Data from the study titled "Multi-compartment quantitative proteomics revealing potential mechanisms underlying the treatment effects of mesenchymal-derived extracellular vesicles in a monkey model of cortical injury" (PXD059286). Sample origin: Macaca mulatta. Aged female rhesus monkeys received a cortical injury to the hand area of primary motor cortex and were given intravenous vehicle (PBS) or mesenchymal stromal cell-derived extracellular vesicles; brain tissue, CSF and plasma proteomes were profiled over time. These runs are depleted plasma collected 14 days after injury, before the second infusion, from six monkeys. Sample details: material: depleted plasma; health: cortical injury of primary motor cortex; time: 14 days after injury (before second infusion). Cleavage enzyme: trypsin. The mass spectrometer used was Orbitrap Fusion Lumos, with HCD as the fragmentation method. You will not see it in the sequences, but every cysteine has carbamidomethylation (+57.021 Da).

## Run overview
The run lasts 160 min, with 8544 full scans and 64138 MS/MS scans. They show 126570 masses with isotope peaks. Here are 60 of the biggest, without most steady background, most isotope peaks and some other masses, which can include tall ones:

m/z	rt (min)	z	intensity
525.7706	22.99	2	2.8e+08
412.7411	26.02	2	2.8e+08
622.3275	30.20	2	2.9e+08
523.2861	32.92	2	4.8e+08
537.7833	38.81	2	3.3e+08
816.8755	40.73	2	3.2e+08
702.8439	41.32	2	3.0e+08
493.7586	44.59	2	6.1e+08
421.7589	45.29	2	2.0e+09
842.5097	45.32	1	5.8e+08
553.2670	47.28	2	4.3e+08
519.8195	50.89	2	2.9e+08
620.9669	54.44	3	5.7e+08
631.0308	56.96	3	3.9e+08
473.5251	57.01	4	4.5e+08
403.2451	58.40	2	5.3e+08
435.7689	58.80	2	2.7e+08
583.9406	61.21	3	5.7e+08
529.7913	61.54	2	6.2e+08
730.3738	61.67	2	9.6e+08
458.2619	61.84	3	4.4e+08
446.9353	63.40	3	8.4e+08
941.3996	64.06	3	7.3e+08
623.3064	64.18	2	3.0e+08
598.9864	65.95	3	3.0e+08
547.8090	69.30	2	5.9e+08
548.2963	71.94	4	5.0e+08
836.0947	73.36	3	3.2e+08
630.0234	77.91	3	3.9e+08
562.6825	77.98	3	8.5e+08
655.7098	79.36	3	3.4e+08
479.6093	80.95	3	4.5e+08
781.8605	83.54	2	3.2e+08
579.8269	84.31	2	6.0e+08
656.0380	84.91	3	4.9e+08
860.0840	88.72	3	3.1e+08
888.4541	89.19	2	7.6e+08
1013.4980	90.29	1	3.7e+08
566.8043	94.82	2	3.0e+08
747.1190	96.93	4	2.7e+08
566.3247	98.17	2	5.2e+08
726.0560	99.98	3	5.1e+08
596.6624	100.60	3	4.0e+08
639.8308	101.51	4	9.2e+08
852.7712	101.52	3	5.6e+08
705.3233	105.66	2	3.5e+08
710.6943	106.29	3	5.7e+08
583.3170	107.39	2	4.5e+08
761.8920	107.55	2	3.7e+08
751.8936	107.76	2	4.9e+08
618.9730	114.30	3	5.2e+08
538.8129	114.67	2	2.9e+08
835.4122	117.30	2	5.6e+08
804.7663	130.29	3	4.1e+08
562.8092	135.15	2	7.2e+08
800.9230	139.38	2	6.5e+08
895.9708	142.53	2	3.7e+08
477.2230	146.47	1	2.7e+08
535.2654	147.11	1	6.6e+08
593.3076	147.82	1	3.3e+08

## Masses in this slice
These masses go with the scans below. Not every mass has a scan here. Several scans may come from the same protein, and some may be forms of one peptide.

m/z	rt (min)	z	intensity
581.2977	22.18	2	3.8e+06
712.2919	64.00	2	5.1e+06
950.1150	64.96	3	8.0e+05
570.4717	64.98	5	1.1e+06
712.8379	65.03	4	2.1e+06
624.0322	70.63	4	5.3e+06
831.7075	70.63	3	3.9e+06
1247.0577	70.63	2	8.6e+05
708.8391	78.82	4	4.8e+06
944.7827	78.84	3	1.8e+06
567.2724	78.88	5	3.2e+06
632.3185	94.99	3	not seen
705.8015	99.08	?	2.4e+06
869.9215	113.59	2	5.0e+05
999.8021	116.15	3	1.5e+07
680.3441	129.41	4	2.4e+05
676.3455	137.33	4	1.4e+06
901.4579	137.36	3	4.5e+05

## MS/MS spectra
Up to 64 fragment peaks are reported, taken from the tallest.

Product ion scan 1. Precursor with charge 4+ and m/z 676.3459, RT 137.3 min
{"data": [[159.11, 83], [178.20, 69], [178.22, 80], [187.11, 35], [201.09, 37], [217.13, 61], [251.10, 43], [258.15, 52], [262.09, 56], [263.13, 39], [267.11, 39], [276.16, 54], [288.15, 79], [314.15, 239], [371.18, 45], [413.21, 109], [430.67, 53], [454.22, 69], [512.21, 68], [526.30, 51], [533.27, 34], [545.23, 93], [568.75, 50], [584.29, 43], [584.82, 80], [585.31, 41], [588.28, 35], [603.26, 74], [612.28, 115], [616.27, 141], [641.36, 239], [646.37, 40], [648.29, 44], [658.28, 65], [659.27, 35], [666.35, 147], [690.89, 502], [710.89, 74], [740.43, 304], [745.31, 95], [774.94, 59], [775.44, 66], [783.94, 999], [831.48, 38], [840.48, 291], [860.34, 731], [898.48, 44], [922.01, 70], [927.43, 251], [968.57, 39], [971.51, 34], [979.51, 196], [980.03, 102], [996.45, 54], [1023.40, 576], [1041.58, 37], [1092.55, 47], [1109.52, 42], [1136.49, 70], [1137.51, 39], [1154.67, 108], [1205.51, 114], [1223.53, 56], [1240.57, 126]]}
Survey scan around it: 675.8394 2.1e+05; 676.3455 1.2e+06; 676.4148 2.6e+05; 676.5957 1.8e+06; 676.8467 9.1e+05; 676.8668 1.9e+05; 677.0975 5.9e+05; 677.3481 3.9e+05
Peak annotations: int. SV-28 (159.11), int. SV (187.11), int. AE (201.09), y2-18 (258.15), int. HE (267.11), y2 (276.16), b2 (288.15), y3 (413.21), b7^2+ (430.67), b8^2+ (512.21), y4 (526.30), b4 (545.23), b9^2+ (568.75), y9^2+ (584.82), a5 (588.28), b10-18^2+ (603.26), b5 (616.27), y10^2+ (641.36), y11^2+ (690.89), y12^2+ (740.43), b6 (745.31), y13-18^2+ (774.94), y13-17^2+ (775.44), y13^2+ (783.94), y14-18^2+ (831.48), y14^2+ (840.48), b7 (860.34), y7 (898.48), y15^2+ (922.01), b8 (1023.40), b9 (1136.49), b10-18 (1205.51), b10 (1223.53)
Likeliest peptide: RMPCAEDYLSVVLNRLCVLHEK, probability 99%

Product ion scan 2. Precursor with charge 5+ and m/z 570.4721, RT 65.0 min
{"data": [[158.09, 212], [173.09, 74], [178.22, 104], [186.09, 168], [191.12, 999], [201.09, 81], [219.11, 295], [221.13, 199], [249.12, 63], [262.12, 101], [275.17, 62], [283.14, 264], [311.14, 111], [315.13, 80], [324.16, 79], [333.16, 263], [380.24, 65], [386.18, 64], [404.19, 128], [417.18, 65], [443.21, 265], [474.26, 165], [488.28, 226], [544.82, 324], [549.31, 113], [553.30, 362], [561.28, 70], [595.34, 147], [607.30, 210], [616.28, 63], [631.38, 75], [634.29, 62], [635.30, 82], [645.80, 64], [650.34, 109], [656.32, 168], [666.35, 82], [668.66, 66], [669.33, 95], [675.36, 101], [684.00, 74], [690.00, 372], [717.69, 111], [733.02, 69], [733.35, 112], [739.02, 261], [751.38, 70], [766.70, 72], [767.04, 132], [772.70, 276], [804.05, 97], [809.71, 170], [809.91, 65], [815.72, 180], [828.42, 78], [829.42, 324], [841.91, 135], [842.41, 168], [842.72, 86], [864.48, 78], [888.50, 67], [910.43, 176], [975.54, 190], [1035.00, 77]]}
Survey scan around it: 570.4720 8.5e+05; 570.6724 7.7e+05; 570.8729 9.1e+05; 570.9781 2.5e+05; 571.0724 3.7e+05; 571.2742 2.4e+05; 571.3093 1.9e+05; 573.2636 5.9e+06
Peak annotations: int. NA-28 (158.09), int. AE-28 (173.09), int. NA (186.09), a2 (191.12), int. AE (201.09), b2 (219.11), int. TF-28 (221.13), int. TF (249.12), int. FN (262.12), int. NAE (315.13), b3 (333.16), y6^2+ (380.24), b4-18 (386.18), b4 (404.19), y8^2+ (488.28), y9^2+ (544.82), y10^2+ (595.34), y15^3+ (607.30), b6-18 (616.28), y5 (631.38), b6 (634.29), y16^3+ (656.32), y11-18^2+ (666.35), y11^2+ (675.36), y17^3+ (690.00), y18^3+ (739.02), y19^3+ (772.70), y14-64^2+ (809.91), y20^3+ (815.72), y14^2+ (841.91), y14^2+ 13C (842.41), y15^2+ (910.43), y8 (975.54)
Likeliest peptide: AFNAETFTFHADM(+15.99)CTLSEKEKQVK, probability 99%

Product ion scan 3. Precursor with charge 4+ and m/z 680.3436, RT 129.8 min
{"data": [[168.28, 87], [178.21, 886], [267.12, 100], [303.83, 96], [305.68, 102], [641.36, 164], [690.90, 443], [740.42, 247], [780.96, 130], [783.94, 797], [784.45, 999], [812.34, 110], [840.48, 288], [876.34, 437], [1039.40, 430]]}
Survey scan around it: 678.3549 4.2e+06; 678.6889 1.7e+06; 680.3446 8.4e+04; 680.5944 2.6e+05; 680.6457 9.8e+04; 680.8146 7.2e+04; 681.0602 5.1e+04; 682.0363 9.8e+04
Against scan 1, the neutral mass is about 15.99 Da heavier. Recurring here: that scan's y10^2+, y11^2+, y12^2+, y13^2+ and y14^2+. Moved by the same mass: that scan's b7 to 876.34, b8 to 1039.40.
Peak annotations: y10^2+ (641.36), y11^2+ (690.90), y12^2+ (740.42), y13^2+ (783.94), y13^2+ 13C (784.45), b7-64 (812.34), y14^2+ (840.48), b7 (876.34), b8 (1039.40)
Likeliest peptide: RM(+15.99)PCAEDYLSVVLNRLCVLHEK, probability 90%

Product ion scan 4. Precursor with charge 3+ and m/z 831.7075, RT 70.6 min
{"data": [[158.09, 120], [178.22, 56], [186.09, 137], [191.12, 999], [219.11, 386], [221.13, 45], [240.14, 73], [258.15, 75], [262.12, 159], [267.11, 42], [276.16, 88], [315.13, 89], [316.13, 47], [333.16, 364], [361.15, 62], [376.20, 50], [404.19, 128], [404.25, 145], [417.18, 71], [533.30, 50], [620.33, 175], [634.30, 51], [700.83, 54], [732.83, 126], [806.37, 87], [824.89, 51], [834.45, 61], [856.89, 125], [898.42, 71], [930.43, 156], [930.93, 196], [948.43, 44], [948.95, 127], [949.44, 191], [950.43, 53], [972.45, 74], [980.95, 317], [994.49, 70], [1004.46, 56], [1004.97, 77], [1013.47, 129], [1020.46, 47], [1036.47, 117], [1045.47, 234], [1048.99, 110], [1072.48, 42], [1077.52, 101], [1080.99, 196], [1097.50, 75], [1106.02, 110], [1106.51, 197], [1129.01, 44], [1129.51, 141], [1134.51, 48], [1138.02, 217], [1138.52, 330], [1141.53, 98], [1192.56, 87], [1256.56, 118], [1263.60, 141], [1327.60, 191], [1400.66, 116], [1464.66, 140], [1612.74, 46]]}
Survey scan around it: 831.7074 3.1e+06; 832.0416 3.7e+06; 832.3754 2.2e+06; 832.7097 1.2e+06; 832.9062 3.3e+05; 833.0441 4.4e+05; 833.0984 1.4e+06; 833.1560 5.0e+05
Compared with scan 2, this peptide measures about 355.22 Da lighter. Shared peaks include scan 2's b2, b3 and b4. Shifted by that mass, divided by the ion's charge: scan 2's y5 to 276.16 (y2 here), y8 to 620.33 (y5 here), y15^2+ to 732.83 (y12^2+ here).
Peak annotations: int. NA-28 (158.09), int. NA (186.09), a2 (191.12), b2 (219.11), y2-18 (258.15), int. FN (262.12), y2 (276.16), int. NAE (315.13), b3-17 (316.13), b3 (333.16), a4 (376.20), b4 (404.19), y3 (404.25), y4 (533.30), y5 (620.33), y12-64^2+ (700.83), y12^2+ (732.83), y13^2+ (806.37), y14-64^2+ (824.89), y7 (834.45), y14^2+ (856.89), y15-64^2+ (898.42), y15^2+ (930.43), y15^2+ 13C (930.93), y16-64^2+ (948.95), y16-17^2+ (972.45), y16^2+ (980.95), y8 (994.49), y17-64^2+ (1013.47), y17-18^2+ (1036.47), y17^2+ (1045.47), y18-64^2+ (1048.99), y18-17^2+ (1072.48), y18^2+ (1080.99), y19-64^2+ (1106.02), y19-64^2+ 13C (1106.51), y19-18^2+ (1129.01), y19-17^2+ (1129.51), y19^2+ (1138.02), y19^2+ 13C (1138.52), y9 (1141.53), y10-64 (1192.56), y10 (1256.56), y11-64 (1263.60), y11 (1327.60), y12-64 (1400.66), y12 (1464.66)
Likeliest peptide: AFNAETFTFHADM(+15.99)CTLSEKEK, probability 99%

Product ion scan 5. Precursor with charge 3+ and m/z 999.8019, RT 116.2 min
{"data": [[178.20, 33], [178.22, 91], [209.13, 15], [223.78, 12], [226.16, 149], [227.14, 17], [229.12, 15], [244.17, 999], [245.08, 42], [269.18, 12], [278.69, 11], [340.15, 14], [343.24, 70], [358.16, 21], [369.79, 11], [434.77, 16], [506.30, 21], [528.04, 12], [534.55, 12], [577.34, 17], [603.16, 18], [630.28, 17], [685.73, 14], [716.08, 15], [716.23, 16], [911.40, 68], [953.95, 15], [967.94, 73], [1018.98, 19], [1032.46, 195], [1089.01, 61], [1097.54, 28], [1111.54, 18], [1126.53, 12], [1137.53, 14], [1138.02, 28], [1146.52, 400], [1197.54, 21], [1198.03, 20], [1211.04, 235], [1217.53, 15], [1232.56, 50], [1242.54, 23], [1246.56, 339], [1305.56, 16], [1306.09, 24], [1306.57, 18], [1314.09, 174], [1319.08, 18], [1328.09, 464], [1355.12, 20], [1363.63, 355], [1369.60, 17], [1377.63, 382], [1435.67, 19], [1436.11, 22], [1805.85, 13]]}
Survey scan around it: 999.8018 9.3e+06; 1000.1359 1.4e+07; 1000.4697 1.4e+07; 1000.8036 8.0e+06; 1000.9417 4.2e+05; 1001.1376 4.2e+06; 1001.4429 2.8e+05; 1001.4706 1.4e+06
Peak annotations: no ion series assigned
Likeliest peptide: unknown

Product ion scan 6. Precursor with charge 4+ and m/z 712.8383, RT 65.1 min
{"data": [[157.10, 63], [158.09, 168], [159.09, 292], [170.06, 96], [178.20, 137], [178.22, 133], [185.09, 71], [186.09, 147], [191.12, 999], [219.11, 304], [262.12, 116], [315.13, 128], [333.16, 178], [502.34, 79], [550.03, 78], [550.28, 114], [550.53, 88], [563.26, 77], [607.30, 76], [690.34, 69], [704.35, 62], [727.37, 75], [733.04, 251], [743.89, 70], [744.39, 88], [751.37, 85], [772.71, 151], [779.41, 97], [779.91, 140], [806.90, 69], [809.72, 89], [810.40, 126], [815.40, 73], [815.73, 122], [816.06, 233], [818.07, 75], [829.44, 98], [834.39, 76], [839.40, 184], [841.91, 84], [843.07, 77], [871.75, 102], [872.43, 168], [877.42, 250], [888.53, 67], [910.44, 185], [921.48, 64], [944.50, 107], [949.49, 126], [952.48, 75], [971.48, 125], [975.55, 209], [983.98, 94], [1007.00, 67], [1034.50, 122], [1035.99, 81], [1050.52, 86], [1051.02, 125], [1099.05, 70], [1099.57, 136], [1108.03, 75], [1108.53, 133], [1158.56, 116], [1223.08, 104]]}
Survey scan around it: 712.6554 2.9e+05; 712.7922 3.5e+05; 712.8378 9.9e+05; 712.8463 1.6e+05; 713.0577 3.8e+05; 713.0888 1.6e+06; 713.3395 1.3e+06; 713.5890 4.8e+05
The same neutral mass as scan 2, in a different charge state and at about the same time. The peaks in common include that scan's b2, b3, y8, y14^2+, y15^2+, y15^3+, y19^3+ and y20^3+.
Peak annotations: int. NA-28 (158.09), int. NA (186.09), a2 (191.12), b2 (219.11), int. FN (262.12), int. NAE (315.13), b3 (333.16), y4 (502.34), y15^3+ (607.30), y19^3+ (772.71), y20^3+ (815.73), y20^3+ 13C (816.06), y21^3+ (839.40), y14^2+ (841.91), y22^3+ (877.42), y7 (888.53), y15^2+ (910.44), y8 (975.55), y16^2+ (983.98), y17^2+ (1034.50), y18-18^2+ (1099.05), y18^2+ (1108.03), y18^2+ 13C (1108.53), y19^2+ (1158.56), y20^2+ (1223.08)
Likeliest peptide: AFNAETFTFHADM(+15.99)CTLSEKEKQVK, probability 99%

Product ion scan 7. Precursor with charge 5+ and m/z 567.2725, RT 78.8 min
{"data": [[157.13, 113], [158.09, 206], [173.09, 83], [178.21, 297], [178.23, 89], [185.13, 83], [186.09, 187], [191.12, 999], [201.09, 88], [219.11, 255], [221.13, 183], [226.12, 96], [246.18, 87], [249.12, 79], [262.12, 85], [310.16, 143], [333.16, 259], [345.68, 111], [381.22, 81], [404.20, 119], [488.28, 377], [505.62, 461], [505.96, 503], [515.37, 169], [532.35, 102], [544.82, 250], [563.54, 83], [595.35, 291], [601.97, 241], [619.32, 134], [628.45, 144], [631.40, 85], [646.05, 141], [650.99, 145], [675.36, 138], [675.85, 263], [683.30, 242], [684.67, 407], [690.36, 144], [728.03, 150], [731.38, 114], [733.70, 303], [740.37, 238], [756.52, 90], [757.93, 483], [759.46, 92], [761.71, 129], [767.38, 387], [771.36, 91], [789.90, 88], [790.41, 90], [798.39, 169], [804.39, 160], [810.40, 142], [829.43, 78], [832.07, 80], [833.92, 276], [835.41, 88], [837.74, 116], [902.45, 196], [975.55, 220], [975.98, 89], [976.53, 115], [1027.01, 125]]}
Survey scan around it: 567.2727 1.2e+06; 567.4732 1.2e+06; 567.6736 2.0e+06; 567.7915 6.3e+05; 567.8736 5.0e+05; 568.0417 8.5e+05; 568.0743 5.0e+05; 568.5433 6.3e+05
Against scan 6, this peptide measures about 16.00 Da lighter. Shared peaks include that scan's b2, b3 and y8. Moved by the same mass, divided by the ion's charge: that scan's y14^2+ to 833.92, y15^2+ to 902.45, y15^3+ to 601.97, y16^2+ to 975.98, y19^3+ to 767.38.
Peak annotations: int. NA-28 (158.09), int. AE-28 (173.09), int. NA (186.09), a2 (191.12), int. AE (201.09), b2 (219.11), int. TF-28 (221.13), y2 (246.18), int. TF (249.12), int. FN (262.12), b3 (333.16), b4 (404.20), y8^2+ (488.28), y9^2+ (544.82), y10^2+ (595.35), y15^3+ (601.97), y16^3+ (650.99), y11^2+ (675.36), y17^3+ (684.67), y18^3+ (733.70), y19^3+ (767.38), y13^2+ (798.39), y20^3+ (810.40), y14^2+ (833.92), y15^2+ (902.45), y8 (975.55), y16^2+ (975.98)
Likeliest peptide: AFNAETFTFHADMCTLSEKEKQVK, probability 99%

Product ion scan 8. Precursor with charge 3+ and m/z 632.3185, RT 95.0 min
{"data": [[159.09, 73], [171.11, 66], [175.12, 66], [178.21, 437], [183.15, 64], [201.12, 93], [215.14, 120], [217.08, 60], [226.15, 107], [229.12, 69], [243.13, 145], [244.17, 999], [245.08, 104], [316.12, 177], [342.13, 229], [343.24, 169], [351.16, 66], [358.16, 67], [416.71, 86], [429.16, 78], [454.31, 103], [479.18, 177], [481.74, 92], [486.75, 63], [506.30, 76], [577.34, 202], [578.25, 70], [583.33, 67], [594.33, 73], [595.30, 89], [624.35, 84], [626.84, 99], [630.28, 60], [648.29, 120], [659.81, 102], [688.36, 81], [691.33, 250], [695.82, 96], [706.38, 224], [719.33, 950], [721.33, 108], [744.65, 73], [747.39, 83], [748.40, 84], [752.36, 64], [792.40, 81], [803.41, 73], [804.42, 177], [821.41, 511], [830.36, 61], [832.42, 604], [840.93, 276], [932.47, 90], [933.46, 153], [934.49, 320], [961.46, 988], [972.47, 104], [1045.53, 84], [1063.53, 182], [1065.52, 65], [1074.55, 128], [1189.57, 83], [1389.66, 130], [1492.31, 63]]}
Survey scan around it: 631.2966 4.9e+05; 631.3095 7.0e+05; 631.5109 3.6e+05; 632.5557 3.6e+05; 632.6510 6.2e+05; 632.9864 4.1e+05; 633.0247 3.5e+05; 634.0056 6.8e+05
Peak annotations: int. LD-28 (201.12), int. LE-28 (215.14), int. DE-28 (217.08), y2-18 (226.15), int. LD (229.12), int. LE (243.13), y2 (244.17), int. DE (245.08), int. DEA (316.12), y3 (343.24), b6-18^2+ (351.16), b7^2+ (416.71), int. DEAY (479.18), y4 (506.30), y5 (577.34), b5-18 (630.28), b5 (648.29), b11^2+ (659.81), a6 (691.33), y6 (706.38), b6 (719.33), a7 (804.42), y7 (821.41), b7 (832.42), a8 (933.46), y8 (934.49), b8 (961.46), y9-18 (1045.53), y9 (1063.53), b9 (1074.55), b10 (1189.57), b12 (1389.66)
Likeliest peptide: RPCFSALELDEAYVPK, probability 99%

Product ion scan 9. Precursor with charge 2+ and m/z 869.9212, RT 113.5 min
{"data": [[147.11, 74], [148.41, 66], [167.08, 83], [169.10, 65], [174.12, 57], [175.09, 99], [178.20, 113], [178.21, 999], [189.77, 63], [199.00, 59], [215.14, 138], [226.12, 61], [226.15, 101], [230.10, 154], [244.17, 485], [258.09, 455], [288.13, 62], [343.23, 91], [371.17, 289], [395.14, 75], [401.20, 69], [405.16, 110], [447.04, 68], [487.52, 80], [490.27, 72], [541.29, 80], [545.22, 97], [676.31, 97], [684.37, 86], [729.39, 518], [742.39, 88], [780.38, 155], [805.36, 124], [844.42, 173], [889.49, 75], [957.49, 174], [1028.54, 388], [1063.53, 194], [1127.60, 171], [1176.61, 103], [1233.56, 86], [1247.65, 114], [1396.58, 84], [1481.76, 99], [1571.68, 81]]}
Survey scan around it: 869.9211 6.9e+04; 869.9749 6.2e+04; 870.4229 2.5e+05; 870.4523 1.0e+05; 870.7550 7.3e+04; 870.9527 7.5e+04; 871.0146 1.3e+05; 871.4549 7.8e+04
Against scan 8, the neutral mass is about 156.11 Da lighter. Recurring here: that scan's y2, y3 and y9. Moved by the same mass: that scan's b7 to 676.31 (b6 here), b8 to 805.36 (b7 here), b12 to 1233.56 (b11 here).
Peak annotations: y1 (147.11), y2-18 (226.15), a2 (230.10), y2 (244.17), b2 (258.09), y3 (343.23), int. SALE (401.20), b3 (405.16), b5-18 (545.22), b6 (676.31), b7 (805.36), y9 (1063.53), y10 (1176.61), b11 (1233.56), y11 (1247.65), y13 (1481.76)
Likeliest peptide: PCFSALELDEAYVPK, probability 99%

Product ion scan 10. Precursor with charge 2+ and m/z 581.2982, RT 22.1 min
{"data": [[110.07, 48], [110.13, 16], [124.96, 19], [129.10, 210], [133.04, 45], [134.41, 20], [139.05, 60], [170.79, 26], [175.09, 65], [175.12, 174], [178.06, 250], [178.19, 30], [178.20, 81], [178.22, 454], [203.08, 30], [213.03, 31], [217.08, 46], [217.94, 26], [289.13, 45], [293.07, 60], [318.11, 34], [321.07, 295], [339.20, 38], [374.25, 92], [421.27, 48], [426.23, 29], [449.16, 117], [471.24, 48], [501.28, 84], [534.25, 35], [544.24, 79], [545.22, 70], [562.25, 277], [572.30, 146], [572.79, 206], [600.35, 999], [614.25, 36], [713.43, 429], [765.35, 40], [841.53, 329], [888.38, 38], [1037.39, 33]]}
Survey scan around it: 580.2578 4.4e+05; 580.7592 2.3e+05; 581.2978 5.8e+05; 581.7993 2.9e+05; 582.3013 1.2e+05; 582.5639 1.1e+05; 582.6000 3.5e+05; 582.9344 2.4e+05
Peak annotations: a1 (133.04), y1 (175.12), int. CK (289.13), a2 (293.07), b2 (321.07), y3 (374.25), y7^2+ (421.27), int. PEAK (426.23), b3 (449.16), y8^2+ (501.28), a4 (534.25), b4-18 (544.24), b4-17 (545.22), b4 (562.25), precursor-18^2+ (572.30), precursor-17^2+ (572.79), y5 (600.35), y6 (713.43), y7 (841.53)
Likeliest peptide: CCKLPEAKR, probability 99%

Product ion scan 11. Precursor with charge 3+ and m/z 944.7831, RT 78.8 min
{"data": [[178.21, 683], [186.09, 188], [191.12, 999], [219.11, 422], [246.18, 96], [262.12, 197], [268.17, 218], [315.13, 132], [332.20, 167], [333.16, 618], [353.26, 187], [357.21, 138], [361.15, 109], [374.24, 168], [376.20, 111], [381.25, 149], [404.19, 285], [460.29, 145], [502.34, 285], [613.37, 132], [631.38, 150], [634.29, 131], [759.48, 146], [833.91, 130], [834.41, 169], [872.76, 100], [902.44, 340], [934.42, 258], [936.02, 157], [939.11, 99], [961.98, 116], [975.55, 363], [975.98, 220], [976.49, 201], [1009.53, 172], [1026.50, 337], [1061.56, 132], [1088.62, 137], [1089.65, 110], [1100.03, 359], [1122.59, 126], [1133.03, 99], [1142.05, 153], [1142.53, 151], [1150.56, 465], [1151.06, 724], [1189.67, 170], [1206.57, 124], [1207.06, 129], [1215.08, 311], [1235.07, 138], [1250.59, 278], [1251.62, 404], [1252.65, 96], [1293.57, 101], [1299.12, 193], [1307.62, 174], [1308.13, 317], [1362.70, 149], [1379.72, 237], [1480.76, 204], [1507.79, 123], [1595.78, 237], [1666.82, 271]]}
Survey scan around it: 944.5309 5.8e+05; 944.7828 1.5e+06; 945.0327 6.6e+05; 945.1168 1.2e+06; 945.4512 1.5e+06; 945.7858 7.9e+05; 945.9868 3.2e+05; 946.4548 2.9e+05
Same neutral mass as scan 7, in a different charge state and at about the same time. Shared peaks include scan 7's b2, b3, b4, y2, y8, y14^2+, y15^2+ and y16^2+.
Peak annotations: int. NA (186.09), a2 (191.12), b2 (219.11), y2 (246.18), int. FN (262.12), int. NAE (315.13), b3 (333.16), y3-17 (357.21), y3 (374.24), a4 (376.20), b4 (404.19), y4 (502.34), y5-18 (613.37), y5 (631.38), b6 (634.29), y6 (759.48), y14^2+ (833.91), y14^2+ 13C (834.41), y15^2+ (902.44), precursor-17^3+ (939.11), y8 (975.55), y16^2+ (975.98), y17^2+ (1026.50), y9 (1088.62), y18^2+ (1100.03), y19-17^2+ (1142.05), y19^2+ (1150.56), y19^2+ 13C (1151.06), y10 (1189.67), y20-17^2+ (1206.57), y20^2+ (1215.08), y21^2+ (1250.59), y22-17^2+ (1299.12), y22^2+ (1307.62), y22^2+ 13C (1308.13), y12 (1480.76), y13 (1595.78), y14 (1666.82)
Likeliest peptide: AFNAETFTFHADMCTLSEKEKQVK, probability 99%

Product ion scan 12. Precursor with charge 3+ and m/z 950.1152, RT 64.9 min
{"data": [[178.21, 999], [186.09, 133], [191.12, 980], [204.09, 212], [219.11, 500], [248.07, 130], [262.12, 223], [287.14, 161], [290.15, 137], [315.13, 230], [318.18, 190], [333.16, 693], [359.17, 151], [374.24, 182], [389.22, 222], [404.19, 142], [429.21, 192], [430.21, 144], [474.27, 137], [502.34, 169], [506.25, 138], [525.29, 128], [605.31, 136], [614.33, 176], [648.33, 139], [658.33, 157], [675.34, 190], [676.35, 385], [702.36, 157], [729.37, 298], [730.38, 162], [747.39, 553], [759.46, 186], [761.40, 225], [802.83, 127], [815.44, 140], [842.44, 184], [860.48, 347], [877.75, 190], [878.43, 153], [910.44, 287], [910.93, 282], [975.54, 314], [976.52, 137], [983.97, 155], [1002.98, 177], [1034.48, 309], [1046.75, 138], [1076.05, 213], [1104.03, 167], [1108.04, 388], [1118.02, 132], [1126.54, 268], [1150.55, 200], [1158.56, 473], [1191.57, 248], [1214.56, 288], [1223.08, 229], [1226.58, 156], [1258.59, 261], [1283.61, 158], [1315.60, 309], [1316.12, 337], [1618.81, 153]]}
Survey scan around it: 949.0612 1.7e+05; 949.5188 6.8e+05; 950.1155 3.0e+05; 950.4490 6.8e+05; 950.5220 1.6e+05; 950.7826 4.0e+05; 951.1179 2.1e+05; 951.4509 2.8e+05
Same neutral mass as scan 6, in a different charge state and at about the same time. Shared peaks include scan 6's y4, y8, y15^2+, y16^2+, y17^2+, y18^2+, y19^2+ and y20^2+.
Peak annotations: a2 (191.12), b2 (219.11), int. NAE (315.13), b3 (333.16), y3 (374.24), b4 (404.19), y4 (502.34), y6 (759.46), y15-64^2+ (878.43), y15^2+ (910.44), y8 (975.54), y16^2+ (983.97), y17^2+ (1034.48), y18^2+ (1108.04), y19^2+ (1158.56), y20-17^2+ (1214.56), y20^2+ (1223.08), y21^2+ (1258.59), y22-64^2+ (1283.61), y22^2+ (1315.60), y14-64 (1618.81)
Likeliest peptide: AFNAETFTFHADM(+15.99)CTLSEKEKQVK, probability 99%

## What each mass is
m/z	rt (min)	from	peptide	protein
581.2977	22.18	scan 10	CCKLPEAKR	ALB
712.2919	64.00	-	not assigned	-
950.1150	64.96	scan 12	AFNAETFTFHADM(+15.99)CTLSEKEKQVK	ALB
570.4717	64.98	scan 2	AFNAETFTFHADM(+15.99)CTLSEKEKQVK	ALB
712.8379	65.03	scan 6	AFNAETFTFHADM(+15.99)CTLSEKEKQVK	ALB
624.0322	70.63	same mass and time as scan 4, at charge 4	AFNAETFTFHADM(+15.99)CTLSEKEK	ALB
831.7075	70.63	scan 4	AFNAETFTFHADM(+15.99)CTLSEKEK	ALB
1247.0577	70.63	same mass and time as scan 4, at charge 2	AFNAETFTFHADM(+15.99)CTLSEKEK	ALB
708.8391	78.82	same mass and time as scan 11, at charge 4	AFNAETFTFHADMCTLSEKEKQVK	ALB
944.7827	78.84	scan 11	AFNAETFTFHADMCTLSEKEKQVK	ALB
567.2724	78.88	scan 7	AFNAETFTFHADMCTLSEKEKQVK	ALB
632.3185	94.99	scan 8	RPCFSALELDEAYVPK	ALB
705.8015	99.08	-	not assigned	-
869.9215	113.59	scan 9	PCFSALELDEAYVPK	ALB
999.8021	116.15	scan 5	not assigned	-
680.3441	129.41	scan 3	RM(+15.99)PCAEDYLSVVLNRLCVLHEK	ALB
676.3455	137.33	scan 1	RMPCAEDYLSVVLNRLCVLHEK	ALB
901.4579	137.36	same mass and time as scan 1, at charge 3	RMPCAEDYLSVVLNRLCVLHEK	ALB

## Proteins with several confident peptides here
- Scans 1, 2, 3, 4, 6, 7, 8, 9, 10, 11 and 12: 6 peptides of Albumin (ALB, Q28522). These scans cover residues 453-482 and 501-540 of its 600 residues.